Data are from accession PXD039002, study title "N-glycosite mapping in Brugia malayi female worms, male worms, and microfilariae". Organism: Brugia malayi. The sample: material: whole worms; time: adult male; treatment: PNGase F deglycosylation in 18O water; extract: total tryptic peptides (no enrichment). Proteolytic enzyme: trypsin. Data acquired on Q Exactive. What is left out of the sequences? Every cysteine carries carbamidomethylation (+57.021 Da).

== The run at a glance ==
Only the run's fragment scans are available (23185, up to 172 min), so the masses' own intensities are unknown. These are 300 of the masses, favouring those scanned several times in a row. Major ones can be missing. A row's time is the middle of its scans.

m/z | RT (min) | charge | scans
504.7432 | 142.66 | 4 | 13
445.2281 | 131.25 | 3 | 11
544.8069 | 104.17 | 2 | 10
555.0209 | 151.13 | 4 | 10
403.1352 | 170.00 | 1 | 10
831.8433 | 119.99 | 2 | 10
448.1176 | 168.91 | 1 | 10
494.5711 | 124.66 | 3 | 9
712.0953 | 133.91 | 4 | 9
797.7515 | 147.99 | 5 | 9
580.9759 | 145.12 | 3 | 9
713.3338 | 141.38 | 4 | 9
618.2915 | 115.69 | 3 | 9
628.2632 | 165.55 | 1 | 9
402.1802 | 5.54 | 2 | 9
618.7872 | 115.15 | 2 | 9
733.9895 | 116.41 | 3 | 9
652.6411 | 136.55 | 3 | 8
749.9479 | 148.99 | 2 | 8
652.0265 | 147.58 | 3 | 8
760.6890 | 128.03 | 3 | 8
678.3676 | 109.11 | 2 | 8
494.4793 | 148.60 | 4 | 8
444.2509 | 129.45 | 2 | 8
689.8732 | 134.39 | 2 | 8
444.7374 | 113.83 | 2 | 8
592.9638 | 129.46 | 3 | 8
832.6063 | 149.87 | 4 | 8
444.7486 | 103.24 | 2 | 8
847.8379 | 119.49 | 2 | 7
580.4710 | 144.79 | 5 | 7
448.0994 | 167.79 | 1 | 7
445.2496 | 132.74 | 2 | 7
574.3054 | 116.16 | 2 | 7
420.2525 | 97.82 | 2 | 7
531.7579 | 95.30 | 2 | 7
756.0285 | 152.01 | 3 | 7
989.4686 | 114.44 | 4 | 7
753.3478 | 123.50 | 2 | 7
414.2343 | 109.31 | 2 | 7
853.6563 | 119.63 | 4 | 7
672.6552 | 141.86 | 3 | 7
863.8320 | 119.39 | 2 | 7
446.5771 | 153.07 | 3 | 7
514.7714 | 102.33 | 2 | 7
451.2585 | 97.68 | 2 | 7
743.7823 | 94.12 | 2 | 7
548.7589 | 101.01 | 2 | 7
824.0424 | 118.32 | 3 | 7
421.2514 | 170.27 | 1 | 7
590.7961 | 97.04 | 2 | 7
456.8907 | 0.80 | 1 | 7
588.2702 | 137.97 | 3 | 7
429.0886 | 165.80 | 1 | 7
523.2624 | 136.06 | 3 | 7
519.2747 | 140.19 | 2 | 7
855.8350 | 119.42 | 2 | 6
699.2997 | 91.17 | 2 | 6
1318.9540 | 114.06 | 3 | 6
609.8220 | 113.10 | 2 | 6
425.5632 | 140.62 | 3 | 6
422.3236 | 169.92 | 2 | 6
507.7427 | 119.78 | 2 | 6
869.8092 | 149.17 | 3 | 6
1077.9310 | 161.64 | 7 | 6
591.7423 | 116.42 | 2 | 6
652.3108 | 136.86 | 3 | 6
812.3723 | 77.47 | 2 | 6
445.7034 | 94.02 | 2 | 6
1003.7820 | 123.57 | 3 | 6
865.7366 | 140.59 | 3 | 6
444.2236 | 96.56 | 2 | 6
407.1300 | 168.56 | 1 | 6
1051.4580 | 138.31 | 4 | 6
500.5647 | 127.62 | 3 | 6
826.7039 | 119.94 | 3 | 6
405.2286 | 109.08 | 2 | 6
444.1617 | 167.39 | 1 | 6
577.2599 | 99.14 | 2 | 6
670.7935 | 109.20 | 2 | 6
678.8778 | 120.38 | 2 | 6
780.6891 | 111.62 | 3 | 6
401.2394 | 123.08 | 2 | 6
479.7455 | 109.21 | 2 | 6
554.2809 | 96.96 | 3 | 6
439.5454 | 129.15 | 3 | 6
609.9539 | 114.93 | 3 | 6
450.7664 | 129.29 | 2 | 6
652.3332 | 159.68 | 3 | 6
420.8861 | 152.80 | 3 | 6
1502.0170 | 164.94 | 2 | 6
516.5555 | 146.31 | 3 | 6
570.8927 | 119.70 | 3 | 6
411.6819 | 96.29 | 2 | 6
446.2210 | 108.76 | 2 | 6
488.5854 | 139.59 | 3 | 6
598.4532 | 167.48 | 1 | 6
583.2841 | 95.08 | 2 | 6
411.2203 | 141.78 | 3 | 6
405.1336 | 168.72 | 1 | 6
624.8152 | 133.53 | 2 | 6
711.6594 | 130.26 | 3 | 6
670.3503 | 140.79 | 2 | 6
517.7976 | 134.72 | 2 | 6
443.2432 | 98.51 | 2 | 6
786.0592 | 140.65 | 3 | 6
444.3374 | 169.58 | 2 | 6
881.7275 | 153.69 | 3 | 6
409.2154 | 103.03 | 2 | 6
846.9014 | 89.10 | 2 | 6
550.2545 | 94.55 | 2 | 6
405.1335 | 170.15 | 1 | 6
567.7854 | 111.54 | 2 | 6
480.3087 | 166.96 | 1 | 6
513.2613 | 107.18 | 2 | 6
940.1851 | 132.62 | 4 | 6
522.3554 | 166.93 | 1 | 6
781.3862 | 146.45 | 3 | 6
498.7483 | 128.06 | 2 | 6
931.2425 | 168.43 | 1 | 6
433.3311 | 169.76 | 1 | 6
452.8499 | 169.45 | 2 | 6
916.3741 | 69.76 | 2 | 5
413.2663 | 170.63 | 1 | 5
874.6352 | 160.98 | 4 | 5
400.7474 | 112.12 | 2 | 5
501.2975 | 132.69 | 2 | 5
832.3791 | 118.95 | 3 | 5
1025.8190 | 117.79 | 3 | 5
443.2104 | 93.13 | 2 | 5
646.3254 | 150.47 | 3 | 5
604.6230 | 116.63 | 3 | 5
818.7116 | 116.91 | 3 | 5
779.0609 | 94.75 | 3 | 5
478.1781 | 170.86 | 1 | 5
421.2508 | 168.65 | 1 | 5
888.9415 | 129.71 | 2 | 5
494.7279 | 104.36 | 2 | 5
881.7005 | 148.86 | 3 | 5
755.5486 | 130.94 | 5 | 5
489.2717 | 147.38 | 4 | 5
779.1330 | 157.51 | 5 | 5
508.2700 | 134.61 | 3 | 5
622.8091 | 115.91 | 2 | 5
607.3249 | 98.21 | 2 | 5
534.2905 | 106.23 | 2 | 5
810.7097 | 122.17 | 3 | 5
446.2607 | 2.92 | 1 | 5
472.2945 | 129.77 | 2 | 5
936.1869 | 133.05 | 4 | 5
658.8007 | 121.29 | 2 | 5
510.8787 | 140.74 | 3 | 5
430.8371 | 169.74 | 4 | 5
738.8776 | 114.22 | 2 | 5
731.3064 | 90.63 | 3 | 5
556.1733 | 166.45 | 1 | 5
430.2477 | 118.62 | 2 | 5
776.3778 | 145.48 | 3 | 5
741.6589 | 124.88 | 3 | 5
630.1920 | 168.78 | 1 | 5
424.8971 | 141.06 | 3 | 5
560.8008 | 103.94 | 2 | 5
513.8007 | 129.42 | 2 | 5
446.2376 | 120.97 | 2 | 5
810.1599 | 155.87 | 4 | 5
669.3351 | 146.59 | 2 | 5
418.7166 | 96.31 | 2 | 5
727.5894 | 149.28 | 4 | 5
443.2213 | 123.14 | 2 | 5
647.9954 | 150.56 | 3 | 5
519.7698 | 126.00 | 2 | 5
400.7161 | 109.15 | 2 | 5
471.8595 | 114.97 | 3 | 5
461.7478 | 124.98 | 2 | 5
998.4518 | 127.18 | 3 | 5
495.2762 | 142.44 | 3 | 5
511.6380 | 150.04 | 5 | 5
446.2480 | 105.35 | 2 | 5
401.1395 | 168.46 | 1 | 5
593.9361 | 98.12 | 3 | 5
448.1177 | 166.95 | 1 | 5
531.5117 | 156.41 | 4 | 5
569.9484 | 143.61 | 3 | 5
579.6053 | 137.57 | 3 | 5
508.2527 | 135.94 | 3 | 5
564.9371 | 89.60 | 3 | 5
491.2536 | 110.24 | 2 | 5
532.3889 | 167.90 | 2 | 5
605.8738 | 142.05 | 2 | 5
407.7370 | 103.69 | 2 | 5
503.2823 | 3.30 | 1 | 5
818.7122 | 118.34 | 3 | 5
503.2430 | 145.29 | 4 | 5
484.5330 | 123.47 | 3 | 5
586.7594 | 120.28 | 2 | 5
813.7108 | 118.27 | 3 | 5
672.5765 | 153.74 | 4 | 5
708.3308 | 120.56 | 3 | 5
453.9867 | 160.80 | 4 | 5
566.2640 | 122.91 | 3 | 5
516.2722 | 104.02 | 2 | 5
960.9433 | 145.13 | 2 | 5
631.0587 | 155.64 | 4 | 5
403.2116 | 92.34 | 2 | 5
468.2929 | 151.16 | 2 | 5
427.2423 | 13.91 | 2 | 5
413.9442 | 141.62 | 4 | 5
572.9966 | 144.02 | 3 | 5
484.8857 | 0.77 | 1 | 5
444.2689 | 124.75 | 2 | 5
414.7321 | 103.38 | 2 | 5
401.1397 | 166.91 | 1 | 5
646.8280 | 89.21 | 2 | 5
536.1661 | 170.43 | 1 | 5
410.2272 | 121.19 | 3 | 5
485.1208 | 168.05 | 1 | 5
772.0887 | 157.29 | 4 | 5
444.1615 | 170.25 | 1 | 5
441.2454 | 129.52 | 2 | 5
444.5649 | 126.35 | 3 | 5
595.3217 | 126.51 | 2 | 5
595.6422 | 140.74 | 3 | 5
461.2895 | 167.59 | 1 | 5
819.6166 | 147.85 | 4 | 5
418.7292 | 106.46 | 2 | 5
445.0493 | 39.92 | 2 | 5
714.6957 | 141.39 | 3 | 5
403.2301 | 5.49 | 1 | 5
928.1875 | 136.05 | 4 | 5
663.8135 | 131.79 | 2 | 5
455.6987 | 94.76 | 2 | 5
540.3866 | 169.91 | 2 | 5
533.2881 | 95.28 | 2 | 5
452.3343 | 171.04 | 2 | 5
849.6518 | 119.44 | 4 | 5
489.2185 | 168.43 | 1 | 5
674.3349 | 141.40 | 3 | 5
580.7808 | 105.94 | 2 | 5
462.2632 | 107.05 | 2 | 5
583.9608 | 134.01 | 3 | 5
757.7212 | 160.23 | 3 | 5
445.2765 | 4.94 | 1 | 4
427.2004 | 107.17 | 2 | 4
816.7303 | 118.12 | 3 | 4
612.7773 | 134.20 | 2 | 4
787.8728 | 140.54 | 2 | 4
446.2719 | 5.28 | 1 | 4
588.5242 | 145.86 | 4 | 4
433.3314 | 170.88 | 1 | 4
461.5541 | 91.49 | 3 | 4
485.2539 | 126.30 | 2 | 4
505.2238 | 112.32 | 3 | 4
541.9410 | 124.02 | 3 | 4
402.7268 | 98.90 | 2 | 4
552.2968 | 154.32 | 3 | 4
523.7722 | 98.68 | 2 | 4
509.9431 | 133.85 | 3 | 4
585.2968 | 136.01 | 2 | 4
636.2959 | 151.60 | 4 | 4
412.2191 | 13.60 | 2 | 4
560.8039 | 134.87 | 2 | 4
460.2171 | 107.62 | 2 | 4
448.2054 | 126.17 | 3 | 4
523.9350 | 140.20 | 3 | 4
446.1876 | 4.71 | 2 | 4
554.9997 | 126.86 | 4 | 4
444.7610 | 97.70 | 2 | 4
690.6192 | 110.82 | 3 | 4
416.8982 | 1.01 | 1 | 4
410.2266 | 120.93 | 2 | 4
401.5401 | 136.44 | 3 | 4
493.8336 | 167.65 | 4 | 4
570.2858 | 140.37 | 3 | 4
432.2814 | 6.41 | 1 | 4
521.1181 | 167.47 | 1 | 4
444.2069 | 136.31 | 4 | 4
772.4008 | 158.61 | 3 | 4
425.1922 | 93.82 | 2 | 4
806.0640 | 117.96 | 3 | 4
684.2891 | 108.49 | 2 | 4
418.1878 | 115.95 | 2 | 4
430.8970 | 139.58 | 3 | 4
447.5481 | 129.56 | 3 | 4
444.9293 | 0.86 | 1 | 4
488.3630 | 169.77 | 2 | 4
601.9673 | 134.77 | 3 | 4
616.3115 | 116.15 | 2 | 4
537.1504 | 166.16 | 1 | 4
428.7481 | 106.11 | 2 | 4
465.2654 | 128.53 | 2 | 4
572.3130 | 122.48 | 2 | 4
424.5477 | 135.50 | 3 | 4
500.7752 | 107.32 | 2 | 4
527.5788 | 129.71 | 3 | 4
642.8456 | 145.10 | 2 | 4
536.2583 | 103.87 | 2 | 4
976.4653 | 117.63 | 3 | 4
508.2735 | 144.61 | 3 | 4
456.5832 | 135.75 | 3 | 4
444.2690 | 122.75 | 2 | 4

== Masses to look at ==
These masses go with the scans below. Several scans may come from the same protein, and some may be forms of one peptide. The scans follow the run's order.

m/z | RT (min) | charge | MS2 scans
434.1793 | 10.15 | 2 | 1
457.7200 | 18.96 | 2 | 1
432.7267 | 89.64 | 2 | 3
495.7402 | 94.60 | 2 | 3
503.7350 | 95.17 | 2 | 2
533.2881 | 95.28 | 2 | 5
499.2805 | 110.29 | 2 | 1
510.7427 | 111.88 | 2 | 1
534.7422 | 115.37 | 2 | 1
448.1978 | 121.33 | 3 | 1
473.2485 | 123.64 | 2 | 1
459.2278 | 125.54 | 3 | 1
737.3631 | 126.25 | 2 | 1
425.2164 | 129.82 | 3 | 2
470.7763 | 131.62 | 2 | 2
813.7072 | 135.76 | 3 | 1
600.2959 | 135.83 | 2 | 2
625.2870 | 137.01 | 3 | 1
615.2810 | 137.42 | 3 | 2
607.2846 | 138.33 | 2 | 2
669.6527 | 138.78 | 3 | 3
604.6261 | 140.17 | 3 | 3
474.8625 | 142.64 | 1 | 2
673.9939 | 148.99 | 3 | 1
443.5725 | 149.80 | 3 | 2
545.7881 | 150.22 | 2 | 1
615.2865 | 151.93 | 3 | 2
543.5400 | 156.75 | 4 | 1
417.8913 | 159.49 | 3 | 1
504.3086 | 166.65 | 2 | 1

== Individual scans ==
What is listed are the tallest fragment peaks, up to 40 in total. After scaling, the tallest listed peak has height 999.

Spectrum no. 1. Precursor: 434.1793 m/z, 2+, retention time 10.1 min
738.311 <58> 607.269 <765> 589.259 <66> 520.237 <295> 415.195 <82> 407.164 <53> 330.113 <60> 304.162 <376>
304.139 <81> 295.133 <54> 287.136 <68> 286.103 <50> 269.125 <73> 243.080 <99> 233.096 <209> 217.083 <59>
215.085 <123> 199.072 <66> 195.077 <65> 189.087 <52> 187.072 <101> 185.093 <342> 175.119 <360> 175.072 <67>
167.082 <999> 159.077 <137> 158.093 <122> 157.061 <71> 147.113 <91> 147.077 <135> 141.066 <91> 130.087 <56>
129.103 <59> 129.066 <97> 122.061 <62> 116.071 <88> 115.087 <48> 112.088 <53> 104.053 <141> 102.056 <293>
Peak annotations:
ion	m/z
y1 +R	175.119
y2 +E	304.162
y4 +SE	520.237
y5 +S	607.269
y5^2	304.139
y6 +M	738.311
y1-NH3	158.093
y2-NH3	287.136
y3-H2O	415.195
y5-H2O	589.259
y5-H2O^2	295.133
b2-H2O	243.080
b3-H2O	330.113
a1	102.056
a2	233.096
internal SS-CO	147.077
internal SS-H2O	157.061
internal SS	175.072
internal SE-CO	189.087
internal SE-H2O	199.072
internal SE	217.083
immonium M	104.053
immonium R-NH3	112.088
ID: EMSSEER
Conf.: confident
Source protein: Moesin/ezrin/radixin homolog 1 (Bma-erm-1, A0A0K0J3J0)

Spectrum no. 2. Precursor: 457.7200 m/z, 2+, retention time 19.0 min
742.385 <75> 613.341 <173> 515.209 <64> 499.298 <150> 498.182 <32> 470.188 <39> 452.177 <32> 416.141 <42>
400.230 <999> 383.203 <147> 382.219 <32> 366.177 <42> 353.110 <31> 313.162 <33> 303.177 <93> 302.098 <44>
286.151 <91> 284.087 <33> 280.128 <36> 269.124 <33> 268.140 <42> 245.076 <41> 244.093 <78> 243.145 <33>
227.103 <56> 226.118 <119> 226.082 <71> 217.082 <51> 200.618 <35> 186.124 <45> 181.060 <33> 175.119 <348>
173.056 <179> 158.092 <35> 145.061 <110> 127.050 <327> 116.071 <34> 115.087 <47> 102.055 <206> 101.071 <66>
Peak annotations:
ion	m/z
y1 +R	175.119
y2 +Q	303.177
y3 +P	400.230
y4 +V	499.298
y5 +N	613.341
y6 +E	742.385
b2 +GD	173.056
b3 +E	302.098
b4 +N	416.141
b5 +V	515.209
y1-NH3	158.092
y2-NH3	286.151
y3-H2O	382.219
y3-NH3	383.203
b3-H2O	284.087
b5-NH3	498.182
a2	145.061
internal DE-CO	217.082
internal EN-H2O	226.082
internal PQ	226.118
internal EN	244.093
internal DE	245.076
immonium Q	101.071
immonium E	102.055
ID: GDENVPQR
Conf.: confident
Source protein: Moesin/ezrin/radixin homolog 1 (Bma-erm-1, A0A0K0J3J0)

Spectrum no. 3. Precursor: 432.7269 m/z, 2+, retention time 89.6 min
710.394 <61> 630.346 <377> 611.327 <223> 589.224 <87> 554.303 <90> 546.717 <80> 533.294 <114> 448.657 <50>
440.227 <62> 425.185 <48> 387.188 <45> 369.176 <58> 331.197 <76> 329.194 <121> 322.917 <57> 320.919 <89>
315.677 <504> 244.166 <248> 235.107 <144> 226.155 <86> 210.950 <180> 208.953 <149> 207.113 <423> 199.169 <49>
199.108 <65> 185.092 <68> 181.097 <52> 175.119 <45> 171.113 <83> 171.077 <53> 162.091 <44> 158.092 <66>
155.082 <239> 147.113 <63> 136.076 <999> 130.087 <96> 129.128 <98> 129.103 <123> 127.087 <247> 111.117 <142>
Peak annotations:
ion	m/z
y1 +K	147.113
y2 +P	244.166
y3 +S	331.197
y5 +TT	533.294
y6 +P	630.346
y6^2	315.677
b2 +YA	235.107
y1-H2O	129.103
y1-NH3	130.087
y2-H2O	226.155
a2	207.113
internal PT-CO	171.113
internal PT-H2O	181.097
internal SP	185.092
internal PT	199.108
internal PTTS	387.188
immonium Y	136.076
ID: YAPTTSPK
Conf.: confident
Source protein: Glutathione peroxidase (Bm5237, A0A4E9FJY0)

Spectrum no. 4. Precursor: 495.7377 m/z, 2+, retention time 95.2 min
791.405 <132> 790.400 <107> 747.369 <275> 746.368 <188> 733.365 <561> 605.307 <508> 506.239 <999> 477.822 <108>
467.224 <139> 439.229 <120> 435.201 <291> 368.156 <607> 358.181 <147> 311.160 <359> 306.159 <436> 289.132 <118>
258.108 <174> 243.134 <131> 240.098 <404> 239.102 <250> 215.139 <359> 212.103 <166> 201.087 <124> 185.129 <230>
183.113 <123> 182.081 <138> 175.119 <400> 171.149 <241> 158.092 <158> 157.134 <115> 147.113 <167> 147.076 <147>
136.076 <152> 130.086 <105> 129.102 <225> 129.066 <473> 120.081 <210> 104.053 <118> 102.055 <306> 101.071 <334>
Peak annotations:
ion	m/z
y1 +R	175.119
y2 +M	306.159
y3 +E	435.201
y4 +A	506.239
y5 +V	605.307
y6 +Q	733.365
b2 +EQ	258.108
y1-NH3	158.092
y2-NH3	289.132
y6-H2O^2	358.181
b2-H2O	240.098
b3-H2O	368.156
b4-H2O	467.224
a1	102.055
internal AE	201.087
immonium Q	101.071
immonium M	104.053
ID: EQQVAEMR
Conf.: confident
Source protein: Moesin/ezrin/radixin homolog 1 (Bma-erm-1, A0A0K0J3J0)

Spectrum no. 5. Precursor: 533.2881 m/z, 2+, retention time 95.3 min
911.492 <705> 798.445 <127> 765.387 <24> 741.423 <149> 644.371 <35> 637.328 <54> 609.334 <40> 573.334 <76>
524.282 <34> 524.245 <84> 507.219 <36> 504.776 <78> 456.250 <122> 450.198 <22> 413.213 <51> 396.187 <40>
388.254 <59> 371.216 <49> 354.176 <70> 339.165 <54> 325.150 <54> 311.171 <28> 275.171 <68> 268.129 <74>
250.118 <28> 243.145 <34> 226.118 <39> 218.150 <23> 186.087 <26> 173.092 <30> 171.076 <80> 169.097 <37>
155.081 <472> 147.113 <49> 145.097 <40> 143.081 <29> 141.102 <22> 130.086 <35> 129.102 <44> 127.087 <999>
Peak annotations:
ion	m/z
y1 +K	147.113
y2 +A	218.150
y3 +G	275.171
y10	911.492
y10^2	456.250
y11^2 +P	504.776
b2 +GP	155.081
y1-H2O	129.102
y1-NH3	130.086
a2	127.087
precursor-H2O^2	524.282
internal GQ	186.087
internal PPGQSG	524.245
ID: GPIGPPGQSGAK
Conf.: fairly confident
Source protein: Collagen protein 99, putative (Bma-col-99, A0A4E9EVA7)

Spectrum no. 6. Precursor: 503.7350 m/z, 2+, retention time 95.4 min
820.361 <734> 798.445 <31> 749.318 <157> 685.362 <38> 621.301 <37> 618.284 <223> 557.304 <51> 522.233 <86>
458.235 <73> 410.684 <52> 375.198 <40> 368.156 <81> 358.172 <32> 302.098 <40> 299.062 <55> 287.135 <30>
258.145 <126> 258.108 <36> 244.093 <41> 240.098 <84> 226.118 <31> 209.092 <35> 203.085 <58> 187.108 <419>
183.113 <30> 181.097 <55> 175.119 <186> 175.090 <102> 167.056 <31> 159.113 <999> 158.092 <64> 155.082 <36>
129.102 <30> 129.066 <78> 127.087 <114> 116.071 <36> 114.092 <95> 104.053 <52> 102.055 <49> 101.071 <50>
Compared with scan 4, this peptide measures about 15.99 Da heavier. Shared peaks include that scan's b2 and y1. Moved by the same mass: scan 4's y4 to 522.233, y5 to 621.301.
Peak annotations:
ion	m/z
y1 +R	175.119
y4 +AEM(ox)	522.233
y5 +V	621.301
b2 +EQ	258.108
y1-NH3	158.092
y4-CH4SO	458.235
y5-CH4SO	557.304
y6-CH4SO	685.362
b2-H2O	240.098
b3-H2O	368.156
a1	102.055
a3	358.172
immonium Q	101.071
immonium M	104.053
ID: EQQVAEM(ox)R
Conf.: confident
Source protein: Moesin/ezrin/radixin homolog 1 (Bma-erm-1, A0A0K0J3J0)

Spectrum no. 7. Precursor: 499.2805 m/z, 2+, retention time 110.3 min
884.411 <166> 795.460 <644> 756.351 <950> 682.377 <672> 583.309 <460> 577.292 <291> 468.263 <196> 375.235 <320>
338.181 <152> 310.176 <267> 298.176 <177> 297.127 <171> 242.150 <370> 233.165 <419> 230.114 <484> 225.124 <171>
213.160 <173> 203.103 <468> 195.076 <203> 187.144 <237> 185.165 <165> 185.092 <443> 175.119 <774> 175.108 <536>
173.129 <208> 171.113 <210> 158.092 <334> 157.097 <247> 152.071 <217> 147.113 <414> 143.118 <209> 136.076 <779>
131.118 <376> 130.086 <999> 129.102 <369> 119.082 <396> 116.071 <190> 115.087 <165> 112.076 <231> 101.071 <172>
Peak annotations:
ion	m/z
y1 +K	147.113
y2 +Y	310.176
y5 +ATT	583.309
y6 +V	682.377
y7 +I	795.460
b2 +TT	203.103
y1-H2O	129.102
y1-NH3	130.086
b2-H2O	185.092
b3-H2O	298.176
a2	175.108
internal VA-CO	143.118
internal VA	171.113
internal IV-CO	185.165
internal IV	213.160
immonium Y	136.076
ID: TTIVATTYK
Conf.: confident
Source protein: proteasome endopeptidase complex (bma-pbs-2, A0A0J9XUD6)

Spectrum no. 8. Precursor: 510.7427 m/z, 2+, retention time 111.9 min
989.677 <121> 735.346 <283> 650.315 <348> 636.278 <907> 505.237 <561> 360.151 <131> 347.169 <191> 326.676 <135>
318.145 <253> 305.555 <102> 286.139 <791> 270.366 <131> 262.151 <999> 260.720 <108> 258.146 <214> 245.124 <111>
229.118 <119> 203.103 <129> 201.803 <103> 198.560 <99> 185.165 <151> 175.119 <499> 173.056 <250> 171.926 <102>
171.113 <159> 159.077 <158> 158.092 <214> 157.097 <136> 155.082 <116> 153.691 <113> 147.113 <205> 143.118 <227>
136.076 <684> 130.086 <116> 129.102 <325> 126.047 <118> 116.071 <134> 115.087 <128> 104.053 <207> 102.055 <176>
Peak annotations:
ion	m/z
y1 +R	175.119
y2 +S	262.151
y5 +GAD	505.237
y6 +M	636.278
y7 +V	735.346
b2 +DG	173.056
b3 +L	286.139
y1-NH3	158.092
y2-NH3	245.124
y3-NH3	360.151
a3	258.146
internal GL-CO	143.118
internal GL	171.113
immonium M	104.053
ID: DGLVMGADSR
Conf.: fairly confident
Source protein: proteasome endopeptidase complex (bma-pbs-2, A0A0J9XUD6)

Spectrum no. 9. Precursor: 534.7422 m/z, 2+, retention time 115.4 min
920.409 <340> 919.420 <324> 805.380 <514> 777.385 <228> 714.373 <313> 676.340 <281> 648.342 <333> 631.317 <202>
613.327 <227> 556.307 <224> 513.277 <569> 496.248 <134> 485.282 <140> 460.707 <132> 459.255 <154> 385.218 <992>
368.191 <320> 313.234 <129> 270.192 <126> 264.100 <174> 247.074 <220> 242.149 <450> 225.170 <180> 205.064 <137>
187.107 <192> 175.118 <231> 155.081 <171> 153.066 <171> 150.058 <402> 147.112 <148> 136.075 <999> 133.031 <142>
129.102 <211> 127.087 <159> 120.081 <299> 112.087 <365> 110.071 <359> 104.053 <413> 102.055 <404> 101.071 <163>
Peak annotations:
ion	m/z
y1 +M	150.058
y2 +N	264.100
b2 +RI	270.192
b3 +D	385.218
b4 +Q	513.277
b5 +Y	676.340
b6 +E	805.380
b7 +N	919.420
y2-NH3	247.074
b3-NH3	368.191
b4-NH3	496.248
a4	485.282
a5	648.342
a6	777.385
immonium Q	101.071
immonium E	102.055
immonium M	104.053
immonium R-NH3	112.087
immonium Y	136.075
ID: RIDQYENM
Conf.: confident
Source protein: Moesin/ezrin/radixin homolog 1 (Bma-erm-1, A0A0K0J3J0)

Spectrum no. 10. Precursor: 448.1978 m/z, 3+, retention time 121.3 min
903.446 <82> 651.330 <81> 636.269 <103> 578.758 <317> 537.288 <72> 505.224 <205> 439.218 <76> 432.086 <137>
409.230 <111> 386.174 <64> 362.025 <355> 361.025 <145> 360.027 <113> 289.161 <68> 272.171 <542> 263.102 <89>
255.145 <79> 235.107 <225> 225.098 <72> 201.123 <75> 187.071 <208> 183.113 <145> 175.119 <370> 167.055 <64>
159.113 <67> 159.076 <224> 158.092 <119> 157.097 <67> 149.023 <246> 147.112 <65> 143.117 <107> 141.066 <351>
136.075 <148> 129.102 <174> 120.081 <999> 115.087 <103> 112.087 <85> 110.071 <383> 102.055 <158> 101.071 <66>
Peak annotations:
ion	m/z
y1 +R	175.119
y2 +P	272.171
y3 +H	409.230
y4 +Q	537.288
y5 +N	651.330
y8^2 +DNE	505.224
y9^2 +F	578.758
y9^3	386.174
y10^2 +D	636.269
b2 +AD	187.071
y1-NH3	158.092
y2-NH3	255.145
a2	159.076
internal DF-CO	235.107
internal DF	263.102
immonium Q	101.071
immonium E	102.055
immonium H	110.071
immonium R-NH3	112.087
immonium F	120.081
ID: ADFDNENQHPR
Conf.: confident
Source protein: Integrin beta (bma-pat-3, A0A0K0JT35)

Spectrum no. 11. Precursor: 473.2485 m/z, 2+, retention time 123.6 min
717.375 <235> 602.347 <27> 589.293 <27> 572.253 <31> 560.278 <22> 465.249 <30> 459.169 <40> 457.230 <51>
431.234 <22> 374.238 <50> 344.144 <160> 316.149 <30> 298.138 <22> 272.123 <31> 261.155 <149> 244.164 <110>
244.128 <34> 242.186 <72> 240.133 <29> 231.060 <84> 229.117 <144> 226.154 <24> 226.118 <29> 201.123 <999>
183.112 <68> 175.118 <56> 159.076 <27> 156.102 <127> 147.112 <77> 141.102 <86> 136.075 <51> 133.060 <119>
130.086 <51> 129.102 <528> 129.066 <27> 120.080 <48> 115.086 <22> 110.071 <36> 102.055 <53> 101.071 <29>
Peak annotations:
ion	m/z
y1 +N	133.060
y2 +K	261.155
y3 +L	374.238
y4^2 +L	244.164
y5 +D	602.347
y6 +D	717.375
b2 +DI	229.117
b3 +D	344.144
b4 +D	459.169
b5 +L	572.253
y2-NH3	244.128
a2	201.123
a3	316.149
internal DD	231.060
internal LK	242.186
internal IDDL	457.230
ID: DIDDLLKN
Conf.: confident
Source protein: Glutathione peroxidase (Bm5237, A0A4E9FJY0)

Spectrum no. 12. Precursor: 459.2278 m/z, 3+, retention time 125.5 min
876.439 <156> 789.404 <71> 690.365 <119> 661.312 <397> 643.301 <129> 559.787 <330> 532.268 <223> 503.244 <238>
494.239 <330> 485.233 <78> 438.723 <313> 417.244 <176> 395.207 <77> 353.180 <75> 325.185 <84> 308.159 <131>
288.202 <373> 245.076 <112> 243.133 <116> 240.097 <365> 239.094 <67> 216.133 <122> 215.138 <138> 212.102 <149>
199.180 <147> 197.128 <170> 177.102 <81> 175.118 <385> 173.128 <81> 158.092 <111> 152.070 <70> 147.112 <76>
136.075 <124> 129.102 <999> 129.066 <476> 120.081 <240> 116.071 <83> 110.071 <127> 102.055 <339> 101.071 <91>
Peak annotations:
ion	m/z
y1 +R	175.118
y2 +L	288.202
y3 +E	417.244
y4 +D	532.268
y5 +E	661.312
y6 +K	789.404
y6^2	395.207
y7 +S	876.439
y7^2	438.723
y8^2 +E	503.244
y9^2 +L	559.787
y1-NH3	158.092
y5-H2O	643.301
y8-H2O^2	494.239
b2-H2O	240.097
b3-H2O	353.180
a1	102.055
internal LE-CO	215.138
internal SK	216.133
internal LE	243.133
internal ED	245.076
immonium Q	101.071
ID: EQLESKEDELR
Conf.: confident
Source protein: Moesin/ezrin/radixin homolog 1 (Bma-erm-1, A0A0K0J3J0)

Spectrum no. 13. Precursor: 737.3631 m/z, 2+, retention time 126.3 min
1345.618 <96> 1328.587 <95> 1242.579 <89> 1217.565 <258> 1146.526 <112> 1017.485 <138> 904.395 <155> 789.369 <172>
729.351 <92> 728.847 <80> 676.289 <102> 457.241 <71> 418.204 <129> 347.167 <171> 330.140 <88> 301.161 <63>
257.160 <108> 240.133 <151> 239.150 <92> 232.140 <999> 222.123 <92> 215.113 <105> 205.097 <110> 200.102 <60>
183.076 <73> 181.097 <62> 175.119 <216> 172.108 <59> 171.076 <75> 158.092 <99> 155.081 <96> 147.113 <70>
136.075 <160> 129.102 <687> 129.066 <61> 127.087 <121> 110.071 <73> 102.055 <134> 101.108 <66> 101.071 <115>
Peak annotations: nothing assigned
ID: none found

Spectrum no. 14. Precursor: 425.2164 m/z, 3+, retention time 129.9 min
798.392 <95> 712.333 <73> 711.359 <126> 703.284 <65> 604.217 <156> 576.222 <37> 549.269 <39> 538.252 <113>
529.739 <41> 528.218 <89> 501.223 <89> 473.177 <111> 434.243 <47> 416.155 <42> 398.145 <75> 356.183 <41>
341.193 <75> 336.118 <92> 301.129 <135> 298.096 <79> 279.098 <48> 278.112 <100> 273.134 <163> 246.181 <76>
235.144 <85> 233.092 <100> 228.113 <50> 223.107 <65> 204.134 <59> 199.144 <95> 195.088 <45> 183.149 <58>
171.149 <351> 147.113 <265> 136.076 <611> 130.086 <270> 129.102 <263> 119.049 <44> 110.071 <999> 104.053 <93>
Peak annotations:
ion	m/z
y1 +K	147.113
y2 +G	204.134
y3 +H	341.193
y4 +C	501.223
y6 +PI	711.359
y6^2	356.183
y7 +S	798.392
y9^2 +YN	538.252
b2 +VV	199.144
y1-H2O	129.102
y1-NH3	130.086
y9-NH3^2	529.739
a2	171.149
internal HG	195.088
internal YN	278.112
internal CH	298.096
immonium H	110.071
immonium Y	136.076
ID: VVYNSPICHGK
Conf.: confident
Source protein: Integrin beta (bma-pat-3, A0A0K0JT35)

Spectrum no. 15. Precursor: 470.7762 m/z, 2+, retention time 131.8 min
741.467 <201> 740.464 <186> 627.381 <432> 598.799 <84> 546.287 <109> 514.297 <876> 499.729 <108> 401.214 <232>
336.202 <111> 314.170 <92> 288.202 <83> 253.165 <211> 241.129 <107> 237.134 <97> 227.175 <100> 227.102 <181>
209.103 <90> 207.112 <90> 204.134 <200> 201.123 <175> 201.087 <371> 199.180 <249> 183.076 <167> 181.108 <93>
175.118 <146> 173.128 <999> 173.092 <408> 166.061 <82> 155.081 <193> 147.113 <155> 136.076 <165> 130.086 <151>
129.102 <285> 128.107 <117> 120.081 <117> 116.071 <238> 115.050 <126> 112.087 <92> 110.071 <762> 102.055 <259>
Peak annotations:
ion	m/z
y1 +P	116.071
y3 +RE	401.214
y4 +L	514.297
y5 +I	627.381
y6 +L	740.464
b2 +EA	201.087
b3 +L	314.170
y2-H2O	227.102
b2-H2O	183.076
a1	102.055
a2	173.092
immonium R-NH3	112.087
ID: EALILREP
Conf.: confident
Source protein: Adenylosuccinate synthetase (Bm1_50695, A8QE42)

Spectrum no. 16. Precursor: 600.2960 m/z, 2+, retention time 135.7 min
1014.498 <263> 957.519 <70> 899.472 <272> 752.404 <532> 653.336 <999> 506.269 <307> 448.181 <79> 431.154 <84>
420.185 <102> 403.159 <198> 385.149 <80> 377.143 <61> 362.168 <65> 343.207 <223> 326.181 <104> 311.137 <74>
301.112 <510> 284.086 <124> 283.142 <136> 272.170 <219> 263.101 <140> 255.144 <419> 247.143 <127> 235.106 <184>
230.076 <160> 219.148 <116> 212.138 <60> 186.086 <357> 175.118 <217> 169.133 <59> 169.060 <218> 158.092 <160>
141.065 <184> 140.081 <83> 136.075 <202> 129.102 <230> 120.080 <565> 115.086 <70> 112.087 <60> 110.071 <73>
Peak annotations:
ion	m/z
y1 +R	175.118
y2 +P	272.170
y3 +A	343.207
y4 +Y	506.269
y5 +F	653.336
y6 +V	752.404
y7 +F	899.472
y8 +D	1014.498
b2 +AN	186.086
b3 +D	301.112
b4 +F	448.181
y2-NH3	255.144
y3-NH3	326.181
b2-NH3	169.060
b3-NH3	284.086
b4-NH3	431.154
a2	158.092
a4	420.185
internal FV-CO	219.148
internal ND	230.076
internal YA	235.106
internal FV	247.143
internal DF	263.101
internal FY-CO	283.142
internal FY	311.137
internal DFV	362.168
internal NDF	377.143
immonium R-NH3	112.087
immonium F	120.080
immonium Y	136.075
ID: ANDFVFYAPR
Conf.: confident
Source protein: Moesin/ezrin/radixin homolog 1 (Bma-erm-1, A0A0K0J3J0)

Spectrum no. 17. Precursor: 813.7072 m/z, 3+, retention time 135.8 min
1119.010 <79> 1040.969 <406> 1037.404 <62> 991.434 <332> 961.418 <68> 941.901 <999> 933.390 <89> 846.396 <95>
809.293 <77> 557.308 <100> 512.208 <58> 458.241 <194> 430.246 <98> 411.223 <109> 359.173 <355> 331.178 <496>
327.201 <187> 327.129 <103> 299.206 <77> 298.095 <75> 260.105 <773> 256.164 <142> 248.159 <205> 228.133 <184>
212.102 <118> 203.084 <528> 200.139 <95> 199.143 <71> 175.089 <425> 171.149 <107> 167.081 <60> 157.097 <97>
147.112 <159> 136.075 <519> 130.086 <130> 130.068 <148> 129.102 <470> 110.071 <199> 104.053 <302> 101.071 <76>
Peak annotations:
ion	m/z
y1 +K	147.112
y2 +T	248.159
y3 +Y	411.223
y7	846.396
y8 +D	961.418
y16^2	941.901
y17^2 +V	991.434
y18^2 +V	1040.969
y20^2 +GV	1119.010
b2 +MA	203.084
b3 +G	260.105
b4 +V	359.173
b5 +V	458.241
b6 +V	557.308
y1-H2O	129.102
y1-NH3	130.086
y16-NH3^2	933.390
a2	175.089
a4	331.178
a5	430.246
internal GV	157.097
internal VV-CO	171.149
internal VV	199.143
internal PN	212.102
internal AGV	228.133
internal GVV	256.164
internal CH	298.095
internal PND	327.129
internal AGVV	327.201
internal QGYY	512.208
immonium Q	101.071
immonium M	104.053
immonium H	110.071
immonium Y	136.075
ID: MAGVVVPNDGQCHLDSQGYYTK
Conf.: fairly confident
Source protein: Integrin beta (bma-pat-3, A0A0K0JT35)

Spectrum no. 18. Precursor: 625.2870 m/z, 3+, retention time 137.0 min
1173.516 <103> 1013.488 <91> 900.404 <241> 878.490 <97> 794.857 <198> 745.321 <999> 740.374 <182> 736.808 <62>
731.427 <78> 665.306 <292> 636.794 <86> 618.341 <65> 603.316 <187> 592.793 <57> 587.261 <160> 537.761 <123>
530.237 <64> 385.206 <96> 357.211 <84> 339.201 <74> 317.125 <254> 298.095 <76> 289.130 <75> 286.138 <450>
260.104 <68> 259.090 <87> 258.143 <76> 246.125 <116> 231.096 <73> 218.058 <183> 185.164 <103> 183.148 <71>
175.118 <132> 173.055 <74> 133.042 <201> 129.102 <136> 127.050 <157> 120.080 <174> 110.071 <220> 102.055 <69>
Peak annotations:
ion	m/z
y1 +R	175.118
y6	603.316
y7 +H	740.374
y8 +C	900.404
y9 +I	1013.488
y10 +C	1173.516
y10^2	587.261
y11^2 +V	636.794
y12^2 +G	665.306
y13^2 +C	745.321
y14^2 +V	794.857
y14^3	530.237
b2 +GD	173.055
b3 +L	286.138
b4 +V	385.206
y13-NH3^2	736.808
a3	258.143
a4	357.211
internal CG	218.058
internal VC	260.104
internal CH	298.095
internal VCG	317.125
immonium H	110.071
immonium C(cam)	133.042
ID: GDLVCGVCICHGTNVGR
Conf.: confident
Source protein: Integrin beta (bma-pat-3, A0A0K0JT35)

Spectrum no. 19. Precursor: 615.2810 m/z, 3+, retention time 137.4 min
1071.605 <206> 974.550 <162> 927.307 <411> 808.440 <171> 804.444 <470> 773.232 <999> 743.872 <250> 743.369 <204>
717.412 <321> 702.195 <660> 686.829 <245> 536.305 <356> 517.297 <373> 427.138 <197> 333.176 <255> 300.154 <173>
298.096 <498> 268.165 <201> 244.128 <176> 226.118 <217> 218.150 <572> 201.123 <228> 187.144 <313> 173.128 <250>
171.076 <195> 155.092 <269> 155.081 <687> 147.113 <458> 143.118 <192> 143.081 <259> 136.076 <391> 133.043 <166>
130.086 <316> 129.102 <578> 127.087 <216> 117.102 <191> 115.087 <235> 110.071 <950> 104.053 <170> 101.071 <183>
Peak annotations:
ion	m/z
y1 +K	147.113
y2 +A	218.150
y3 +D	333.176
y5 +AL	517.297
y7 +TV	717.412
y8 +S	804.444
y10 +GL	974.550
y11 +P	1071.605
y11^2	536.305
b2 +HC	298.096
b3 +E	427.138
b5 +CD	702.195
b6 +A	773.232
b8 +PG	927.307
y1-H2O	129.102
y1-NH3	130.086
y2-NH3	201.123
internal PG-CO	127.087
internal PG	155.081
internal APG	226.118
internal PGL	268.165
internal ALD	300.154
immonium H	110.071
immonium C(cam)	133.043
ID: HCECDAPGLSTVALDAK
Conf.: confident
Source protein: Integrin beta (bma-pat-3, A0A0K0JT35)

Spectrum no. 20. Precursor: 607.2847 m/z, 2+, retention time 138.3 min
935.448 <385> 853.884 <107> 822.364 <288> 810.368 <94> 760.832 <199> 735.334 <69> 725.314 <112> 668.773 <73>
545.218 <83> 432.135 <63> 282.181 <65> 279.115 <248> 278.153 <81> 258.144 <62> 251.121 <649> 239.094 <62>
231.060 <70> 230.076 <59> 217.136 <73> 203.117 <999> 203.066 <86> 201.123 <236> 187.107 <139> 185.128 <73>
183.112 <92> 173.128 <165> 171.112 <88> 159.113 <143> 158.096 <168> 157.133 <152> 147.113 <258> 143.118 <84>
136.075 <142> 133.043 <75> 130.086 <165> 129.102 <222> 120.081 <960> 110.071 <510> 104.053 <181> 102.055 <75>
Peak annotations:
ion	m/z
y1 +K	147.113
y2 +M	278.153
y6	735.334
y7 +S	822.364
y8 +L	935.448
b2 +FM	279.115
y1-H2O	129.102
y1-NH3	130.086
a2	251.121
internal LS-CO	173.128
internal LS-H2O	183.112
internal LS	201.123
internal SD	203.066
internal DN	230.076
internal DD	231.060
internal SDDN	432.135
immonium M	104.053
immonium F	120.081
ID: FMLSDDNLMK
Conf.: confident
Source protein: Phosphotransferase (bma-hxk-1.3, A0A0J9XXK8)

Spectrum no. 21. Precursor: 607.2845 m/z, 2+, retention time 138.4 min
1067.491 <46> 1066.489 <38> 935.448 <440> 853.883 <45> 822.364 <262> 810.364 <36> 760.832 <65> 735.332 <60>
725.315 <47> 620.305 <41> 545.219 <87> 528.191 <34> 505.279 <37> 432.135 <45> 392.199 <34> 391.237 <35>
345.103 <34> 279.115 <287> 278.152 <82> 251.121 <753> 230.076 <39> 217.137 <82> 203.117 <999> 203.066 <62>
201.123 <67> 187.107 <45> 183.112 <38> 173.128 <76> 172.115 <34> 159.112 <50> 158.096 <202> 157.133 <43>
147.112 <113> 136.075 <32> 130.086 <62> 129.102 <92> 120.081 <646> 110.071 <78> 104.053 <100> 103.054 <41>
The same precursor as scan 20 and at about the same time. The peaks in common include that scan's b2, y1, y2, y6, y7 and y8.
Peak annotations:
ion	m/z
y1 +K	147.112
y2 +M	278.152
y3 +L	391.237
y4 +N	505.279
y5 +D	620.305
y6 +D	735.332
y7 +S	822.364
y8 +L	935.448
y9 +M	1066.489
b2 +FM	279.115
b3 +L	392.199
y1-H2O	129.102
y1-NH3	130.086
a2	251.121
internal LS-CO	173.128
internal LS-H2O	183.112
internal LS	201.123
internal SD	203.066
internal DN	230.076
internal DDN	345.103
internal SDDN	432.135
immonium M	104.053
immonium F	120.081
y9 13C	1067.491
ID: FMLSDDNLMK
Conf.: confident
Source protein: Phosphotransferase (bma-hxk-1.3, A0A0J9XXK8)

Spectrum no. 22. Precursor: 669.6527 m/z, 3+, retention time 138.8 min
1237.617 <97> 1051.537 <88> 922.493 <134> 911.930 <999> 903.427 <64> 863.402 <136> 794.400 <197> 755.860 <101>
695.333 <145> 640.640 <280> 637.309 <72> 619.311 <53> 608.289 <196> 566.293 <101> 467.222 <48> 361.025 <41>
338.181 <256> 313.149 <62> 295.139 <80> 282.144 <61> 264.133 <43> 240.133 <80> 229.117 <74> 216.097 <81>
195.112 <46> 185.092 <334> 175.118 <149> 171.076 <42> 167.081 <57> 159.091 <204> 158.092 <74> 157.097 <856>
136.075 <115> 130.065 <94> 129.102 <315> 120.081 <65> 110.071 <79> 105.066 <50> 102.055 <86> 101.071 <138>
Peak annotations:
ion	m/z
y1 +R	175.118
y2 +Y	338.181
y3 +E	467.222
y4 +V	566.293
y5 +E	695.333
y6 +V	794.400
y7 +K	922.493
y8 +E	1051.537
y9 +W	1237.617
y9^2	619.311
y12^2 +ASD	755.860
y14^2 +SQ	863.402
y15^2 +P	911.930
y15^3	608.289
y16^3 +P	640.640
b2 +SP	185.092
b3 +P	282.144
y1-NH3	158.092
b2-H2O	167.081
b3-H2O	264.133
a2	157.097
internal PP	195.112
internal SQ	216.097
internal VE	229.117
internal PSQ-H2O	295.139
internal PSQ	313.149
immonium Q	101.071
immonium E	102.055
immonium Y	136.075
immonium W	159.091
ID: SPPSQASDWEKVEVEYR
Conf.: confident
Source protein: Adenylosuccinate synthetase (Bm1_50695, A8QE42)

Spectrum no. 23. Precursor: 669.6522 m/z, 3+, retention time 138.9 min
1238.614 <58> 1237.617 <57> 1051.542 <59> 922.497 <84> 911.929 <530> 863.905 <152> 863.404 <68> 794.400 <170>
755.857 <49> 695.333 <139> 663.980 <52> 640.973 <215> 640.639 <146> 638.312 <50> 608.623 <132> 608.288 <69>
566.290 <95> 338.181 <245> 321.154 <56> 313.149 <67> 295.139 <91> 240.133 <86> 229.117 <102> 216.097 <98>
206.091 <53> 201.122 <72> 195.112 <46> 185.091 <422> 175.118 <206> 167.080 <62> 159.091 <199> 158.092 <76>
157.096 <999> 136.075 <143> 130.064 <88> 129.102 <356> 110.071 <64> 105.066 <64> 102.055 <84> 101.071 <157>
Same precursor as scan 22 and at about the same time. Recurring here: scan 22's y7, y8, y9, y12^2, y14^2, y15^2, y15^3 and y16^3.
Peak annotations:
ion	m/z
y1 +R	175.118
y2 +Y	338.181
y4 +VE	566.290
y5 +E	695.333
y6 +V	794.400
y7 +K	922.497
y8 +E	1051.542
y9 +W	1237.617
y12^2 +ASD	755.857
y14^2 +SQ	863.404
y15^2 +P	911.929
y15^3	608.288
y16^3 +P	640.639
b2 +SP	185.091
y1-NH3	158.092
y2-NH3	321.154
b2-H2O	167.080
a2	157.096
precursor-NH3^3	663.980
internal PP	195.112
internal VE-CO	201.122
internal SQ	216.097
internal VE	229.117
internal PSQ-H2O	295.139
internal PSQ	313.149
immonium Q	101.071
immonium E	102.055
immonium Y	136.075
immonium W	159.091
y15^3 13C	608.623
y16^3 13C	640.973
y9 13C	1238.614
ID: SPPSQASDWEKVEVEYR
Conf.: confident
Source protein: Adenylosuccinate synthetase (Bm1_50695, A8QE42)

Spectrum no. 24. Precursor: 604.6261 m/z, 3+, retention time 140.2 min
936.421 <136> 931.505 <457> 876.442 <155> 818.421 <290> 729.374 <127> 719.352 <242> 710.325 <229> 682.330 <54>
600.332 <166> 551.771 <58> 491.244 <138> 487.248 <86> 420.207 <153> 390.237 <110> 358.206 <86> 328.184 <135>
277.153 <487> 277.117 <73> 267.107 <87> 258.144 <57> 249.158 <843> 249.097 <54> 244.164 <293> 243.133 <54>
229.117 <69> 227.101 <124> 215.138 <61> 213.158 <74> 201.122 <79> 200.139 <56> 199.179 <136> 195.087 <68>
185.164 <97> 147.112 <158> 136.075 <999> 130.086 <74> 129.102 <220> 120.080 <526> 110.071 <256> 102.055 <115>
Peak annotations:
ion	m/z
y1 +K	147.112
y2 +P	244.164
y3 +N	358.206
y4 +E	487.248
y5 +I	600.332
y6 +E	729.374
y7 +F	876.442
y9^2 +PE	551.771
b6	710.325
b8 +PE	936.421
y1-H2O	129.102
y1-NH3	130.086
a2	199.179
a6	682.330
immonium E	102.055
immonium H	110.071
immonium F	120.080
ID: LIEHGCPEFEIENPK
Conf.: confident
Source protein: Integrin beta (bma-pat-3, A0A0K0JT35)

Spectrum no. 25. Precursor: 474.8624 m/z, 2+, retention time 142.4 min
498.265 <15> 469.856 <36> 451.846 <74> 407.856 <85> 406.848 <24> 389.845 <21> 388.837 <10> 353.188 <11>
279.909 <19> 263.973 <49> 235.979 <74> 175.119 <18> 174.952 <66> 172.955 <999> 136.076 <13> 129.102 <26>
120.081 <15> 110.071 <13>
Peak annotations: nothing assigned
ID: no reliable match

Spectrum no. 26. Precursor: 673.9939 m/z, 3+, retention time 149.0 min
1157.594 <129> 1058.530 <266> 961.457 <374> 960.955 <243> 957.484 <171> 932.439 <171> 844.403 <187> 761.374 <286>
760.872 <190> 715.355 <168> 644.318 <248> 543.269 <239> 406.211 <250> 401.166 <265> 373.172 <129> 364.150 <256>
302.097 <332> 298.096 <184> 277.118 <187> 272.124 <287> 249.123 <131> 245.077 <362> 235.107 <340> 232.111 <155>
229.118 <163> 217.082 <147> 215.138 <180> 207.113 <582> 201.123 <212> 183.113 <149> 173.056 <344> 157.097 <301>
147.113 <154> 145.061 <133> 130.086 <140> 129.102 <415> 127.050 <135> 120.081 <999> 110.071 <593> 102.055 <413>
Peak annotations:
ion	m/z
y1 +K	147.113
y3 +CV	406.211
y4 +H	543.269
y5 +T	644.318
y6 +A	715.355
y7 +E	844.403
y8 +L	957.484
y9 +T	1058.530
y10 +V	1157.594
y13^2 +SFE	760.872
y16^2 +DEV	932.439
y17^2 +G	960.955
b2 +VG	157.097
b3 +D	272.124
b4 +E	401.166
y1-NH3	130.086
a2	129.102
a4	373.172
internal GD-CO	145.061
internal GD	173.056
internal VT-H2O	183.113
internal VT	201.123
internal SF-CO	207.113
internal TL	215.138
internal DE-CO	217.082
internal EV	229.118
internal SF	235.107
internal DE	245.077
internal FE-CO	249.123
internal FE	277.118
internal HC	298.096
internal GDE	302.097
internal SFE	364.150
immonium E	102.055
immonium H	110.071
immonium F	120.081
y13^2 13C	761.374
y17^2 13C	961.457
ID: VGDEVSFEVTLEATHCVK
Conf.: confident
Source protein: Integrin beta (bma-pat-3, A0A0K0JT35)

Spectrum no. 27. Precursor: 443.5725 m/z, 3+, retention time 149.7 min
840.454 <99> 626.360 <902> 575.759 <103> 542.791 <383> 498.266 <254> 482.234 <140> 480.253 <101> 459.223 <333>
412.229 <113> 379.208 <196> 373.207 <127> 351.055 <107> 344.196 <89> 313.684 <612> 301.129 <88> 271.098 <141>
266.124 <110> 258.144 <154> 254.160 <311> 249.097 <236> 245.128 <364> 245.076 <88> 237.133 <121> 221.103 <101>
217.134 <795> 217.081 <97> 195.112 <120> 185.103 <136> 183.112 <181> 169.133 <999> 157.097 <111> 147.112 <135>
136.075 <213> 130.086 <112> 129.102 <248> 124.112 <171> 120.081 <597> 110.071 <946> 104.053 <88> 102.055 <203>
Peak annotations:
ion	m/z
y1 +K	147.112
y3 +PE	373.207
y5 +PR	626.360
y5^2	313.684
y7 +VD	840.454
y9^2 +PF	542.791
b2 +LM	245.128
y1-H2O	129.102
y1-NH3	130.086
y2-H2O	258.144
a2	217.134
internal PR	254.160
internal PFV	344.196
internal PFVD	459.223
internal PRPE	480.253
immonium E	102.055
immonium M	104.053
immonium F	120.081
ID: LMPFVDPRPEK
Conf.: confident
Source protein: Integrin beta (bma-pat-3, A0A0K0JT35)

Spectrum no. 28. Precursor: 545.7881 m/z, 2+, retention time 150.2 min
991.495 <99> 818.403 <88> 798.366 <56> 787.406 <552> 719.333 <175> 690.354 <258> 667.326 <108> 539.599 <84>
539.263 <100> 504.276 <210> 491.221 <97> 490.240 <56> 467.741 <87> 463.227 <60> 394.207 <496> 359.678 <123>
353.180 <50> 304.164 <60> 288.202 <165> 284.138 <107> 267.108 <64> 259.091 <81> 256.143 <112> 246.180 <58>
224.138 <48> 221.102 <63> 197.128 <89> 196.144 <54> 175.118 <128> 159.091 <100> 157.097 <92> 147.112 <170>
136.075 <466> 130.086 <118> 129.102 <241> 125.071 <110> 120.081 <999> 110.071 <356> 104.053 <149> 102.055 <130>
Peak annotations:
ion	m/z
y1 +R	175.118
y2 +I	288.202
y4 +SE	504.276
y5 +W	690.354
y6 +P	787.406
y6^2	394.207
y7^2 +F	467.741
y8 +G	991.495
b2 +VG	157.097
b3 +F	304.164
a2	129.102
internal PW-CO	256.143
internal PW	284.138
immonium E	102.055
immonium F	120.081
immonium W	159.091
ID: VGFPWSEIR
Conf.: confident
Source protein: Moesin/ezrin/radixin homolog 1 (Bma-erm-1, A0A0K0J3J0)

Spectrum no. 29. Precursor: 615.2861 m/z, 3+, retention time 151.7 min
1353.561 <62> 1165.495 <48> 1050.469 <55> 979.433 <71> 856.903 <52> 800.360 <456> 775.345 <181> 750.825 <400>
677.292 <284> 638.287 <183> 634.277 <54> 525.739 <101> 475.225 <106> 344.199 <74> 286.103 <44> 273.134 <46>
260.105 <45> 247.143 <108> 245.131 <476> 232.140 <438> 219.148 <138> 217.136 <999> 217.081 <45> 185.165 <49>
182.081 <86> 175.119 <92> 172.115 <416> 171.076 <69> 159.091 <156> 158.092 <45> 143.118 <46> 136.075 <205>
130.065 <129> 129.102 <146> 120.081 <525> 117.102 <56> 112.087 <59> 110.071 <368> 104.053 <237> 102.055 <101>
Peak annotations:
ion	m/z
y1 +R	175.119
y2 +G	232.140
y5 +AGD	475.225
y6 +Y	638.287
y7 +H	775.345
y9 +GF	979.433
y10 +A	1050.469
y10^2	525.739
y11 +D	1165.495
y13^2 +ST	677.292
y14^2 +F	750.825
y15^2 +V	800.360
y16^2 +I	856.903
b2 +MI	245.131
b3 +V	344.199
y1-NH3	158.092
a2	217.136
internal TD	217.081
internal VF-CO	219.148
internal VF	247.143
immonium M	104.053
immonium H	110.071
immonium R-NH3	112.087
immonium F	120.081
immonium Y	136.075
ID: MIVFSTDAGFHYAGDGR
Conf.: confident
Source protein: Integrin beta (bma-pat-3, A0A0K0JT35)

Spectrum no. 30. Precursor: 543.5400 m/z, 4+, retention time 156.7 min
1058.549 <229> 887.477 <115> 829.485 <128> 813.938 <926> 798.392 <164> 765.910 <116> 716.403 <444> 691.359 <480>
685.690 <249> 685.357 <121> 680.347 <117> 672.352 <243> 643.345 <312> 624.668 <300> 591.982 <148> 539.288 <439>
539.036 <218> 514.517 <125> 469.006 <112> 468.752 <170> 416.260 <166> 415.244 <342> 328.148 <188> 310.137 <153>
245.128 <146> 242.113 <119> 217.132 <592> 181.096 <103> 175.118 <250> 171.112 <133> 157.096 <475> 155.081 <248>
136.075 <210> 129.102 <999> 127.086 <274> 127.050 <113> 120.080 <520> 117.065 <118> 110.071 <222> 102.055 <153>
Peak annotations:
ion	m/z
y1 +R	175.118
y3 +LQ	416.260
y6 +GDK	716.403
y7 +I	829.485
y7^2	415.244
y9 +ND	1058.549
y14^2	813.938
y15^2 +F	887.477
y15^3	591.982
y17^3 +GP	643.345
y18^3 +S	672.352
y19^3 +G	691.359
b2 +VG	157.096
a2	129.102
precursor-H2O^4	539.036
precursor-NH3^4	539.288
internal GP-CO	127.086
internal GP	155.081
internal IG	171.112
internal PF-CO	217.132
internal SGP	242.113
internal PF	245.128
internal PTE-H2O	310.137
internal PTE	328.148
immonium E	102.055
immonium F	120.080
ID: VGSGPFPTELKNDIGDKLQR
Conf.: confident
Source protein: Adenylosuccinate synthetase (Bm1_50695, A8QE42)

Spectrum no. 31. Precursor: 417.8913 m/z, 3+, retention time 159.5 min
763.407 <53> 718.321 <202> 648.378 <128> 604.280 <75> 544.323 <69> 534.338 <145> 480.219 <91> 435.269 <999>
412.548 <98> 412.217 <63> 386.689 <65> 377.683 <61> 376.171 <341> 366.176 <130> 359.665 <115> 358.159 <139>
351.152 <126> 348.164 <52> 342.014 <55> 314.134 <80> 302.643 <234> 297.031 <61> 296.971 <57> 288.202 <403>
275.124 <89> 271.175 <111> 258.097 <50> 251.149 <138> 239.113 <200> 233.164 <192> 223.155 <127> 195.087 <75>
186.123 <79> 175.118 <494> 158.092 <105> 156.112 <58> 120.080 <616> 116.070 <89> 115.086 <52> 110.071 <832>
Peak annotations:
ion	m/z
y1 +R	175.118
y2 +I	288.202
y3 +F	435.269
y4 +V	534.338
y5 +N	648.378
y6 +D	763.407
b2 +TH	239.113
b3 +H	376.171
b5 +LD	604.280
b5^2	302.643
b6 +N	718.321
b6^2	359.665
y1-NH3	158.092
y2-NH3	271.175
b3-H2O	358.159
b6-NH3^2	351.152
precursor-NH3^3	412.217
internal HL-CO	223.155
internal HL	251.149
internal HH	275.124
internal HLD	366.176
internal HLDN	480.219
immonium H	110.071
immonium F	120.080
ID: THHLDNVFIR
Conf.: confident
Source protein: Small nuclear ribonucleoprotein Sm D3 (bma-snr-1, A0A1U7F1K3)

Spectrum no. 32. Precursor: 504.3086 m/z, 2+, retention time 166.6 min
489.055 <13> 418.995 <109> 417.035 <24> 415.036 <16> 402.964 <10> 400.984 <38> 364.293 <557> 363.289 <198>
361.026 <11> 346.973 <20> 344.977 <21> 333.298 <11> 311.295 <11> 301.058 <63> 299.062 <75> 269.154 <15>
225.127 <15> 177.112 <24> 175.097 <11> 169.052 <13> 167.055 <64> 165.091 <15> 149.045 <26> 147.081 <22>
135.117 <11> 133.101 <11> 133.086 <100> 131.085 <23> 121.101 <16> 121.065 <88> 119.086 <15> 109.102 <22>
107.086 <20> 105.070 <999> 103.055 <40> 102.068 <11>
Peak annotations: nothing assigned
ID: none found

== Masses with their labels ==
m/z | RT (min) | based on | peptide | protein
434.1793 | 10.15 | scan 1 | EMSSEER | Bma-erm-1
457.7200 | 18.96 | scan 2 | GDENVPQR | Bma-erm-1
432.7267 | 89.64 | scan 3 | YAPTTSPK | Glutathione peroxidase (A0A4E9FJY0)
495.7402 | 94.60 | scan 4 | EQQVAEMR | Bma-erm-1
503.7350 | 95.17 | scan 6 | EQQVAEM(ox)R | Bma-erm-1
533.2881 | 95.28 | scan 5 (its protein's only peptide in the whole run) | GPIGPPGQSGAK | Bma-col-99 (rests on one peptide)
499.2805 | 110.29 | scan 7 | TTIVATTYK | bma-pbs-2
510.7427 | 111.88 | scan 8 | DGLVMGADSR | bma-pbs-2
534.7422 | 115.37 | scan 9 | RIDQYENM | Bma-erm-1
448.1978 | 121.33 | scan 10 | ADFDNENQHPR | bma-pat-3
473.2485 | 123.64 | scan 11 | DIDDLLKN | Glutathione peroxidase (A0A4E9FJY0)
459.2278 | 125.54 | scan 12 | EQLESKEDELR | Bma-erm-1
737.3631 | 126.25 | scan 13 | not assigned | -
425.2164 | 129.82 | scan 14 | VVYNSPICHGK | bma-pat-3
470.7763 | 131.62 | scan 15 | EALILREP | Bm1_50695
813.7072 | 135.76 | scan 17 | MAGVVVPNDGQCHLDSQGYYTK | bma-pat-3
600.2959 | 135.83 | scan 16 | ANDFVFYAPR | Bma-erm-1
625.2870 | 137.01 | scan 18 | GDLVCGVCICHGTNVGR | bma-pat-3
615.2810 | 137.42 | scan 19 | HCECDAPGLSTVALDAK | bma-pat-3
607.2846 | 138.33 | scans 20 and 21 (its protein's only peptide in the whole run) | FMLSDDNLMK | bma-hxk-1.3 (rests on one peptide)
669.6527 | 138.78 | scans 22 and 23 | SPPSQASDWEKVEVEYR | Bm1_50695
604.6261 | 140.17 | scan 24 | LIEHGCPEFEIENPK | bma-pat-3
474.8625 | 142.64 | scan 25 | not assigned | -
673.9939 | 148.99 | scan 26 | VGDEVSFEVTLEATHCVK | bma-pat-3
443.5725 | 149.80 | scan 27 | LMPFVDPRPEK | bma-pat-3
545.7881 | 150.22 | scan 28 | VGFPWSEIR | Bma-erm-1
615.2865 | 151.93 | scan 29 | MIVFSTDAGFHYAGDGR | bma-pat-3
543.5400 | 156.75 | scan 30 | VGSGPFPTELKNDIGDKLQR | Bm1_50695
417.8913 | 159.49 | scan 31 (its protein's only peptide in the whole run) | THHLDNVFIR | bma-snr-1 (rests on one peptide)
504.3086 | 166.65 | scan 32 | not assigned | -

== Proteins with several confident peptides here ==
- Scans 1, 2, 4, 6, 9, 12, 16 and 28: 7 peptides of Moesin/ezrin/radixin homolog 1 (Bma-erm-1, A0A0K0J3J0). These scans cover residues 239-247, 265-274, 381-391, 402-408, 419-426, 486-493 and 559-566 of its 566 residues.
- Scans 3 and 11: 2 peptides of Glutathione peroxidase (Bm5237, A0A4E9FJY0). These scans cover residues 165-172 and 177-184 of its 184 residues.
- Scans 7 and 8: 2 peptides of proteasome endopeptidase complex (bma-pbs-2, A0A0J9XUD6). These scans cover residues 43-61 of its 273 residues.
- Scans 10, 14, 17, 18, 19, 24, 26, 27 and 29: 9 peptides of Integrin beta (bma-pat-3, A0A0K0JT35). These scans cover residues 73-83, 90-104, 208-218, 288-326, 437-454 and 488-532 of its 820 residues.
- Scans 15, 22, 23 and 30: 3 peptides of Adenylosuccinate synthetase (Bm1_50695, A8QE42). These scans cover residues 282-301, 365-381 and 428-435 of its 435 residues.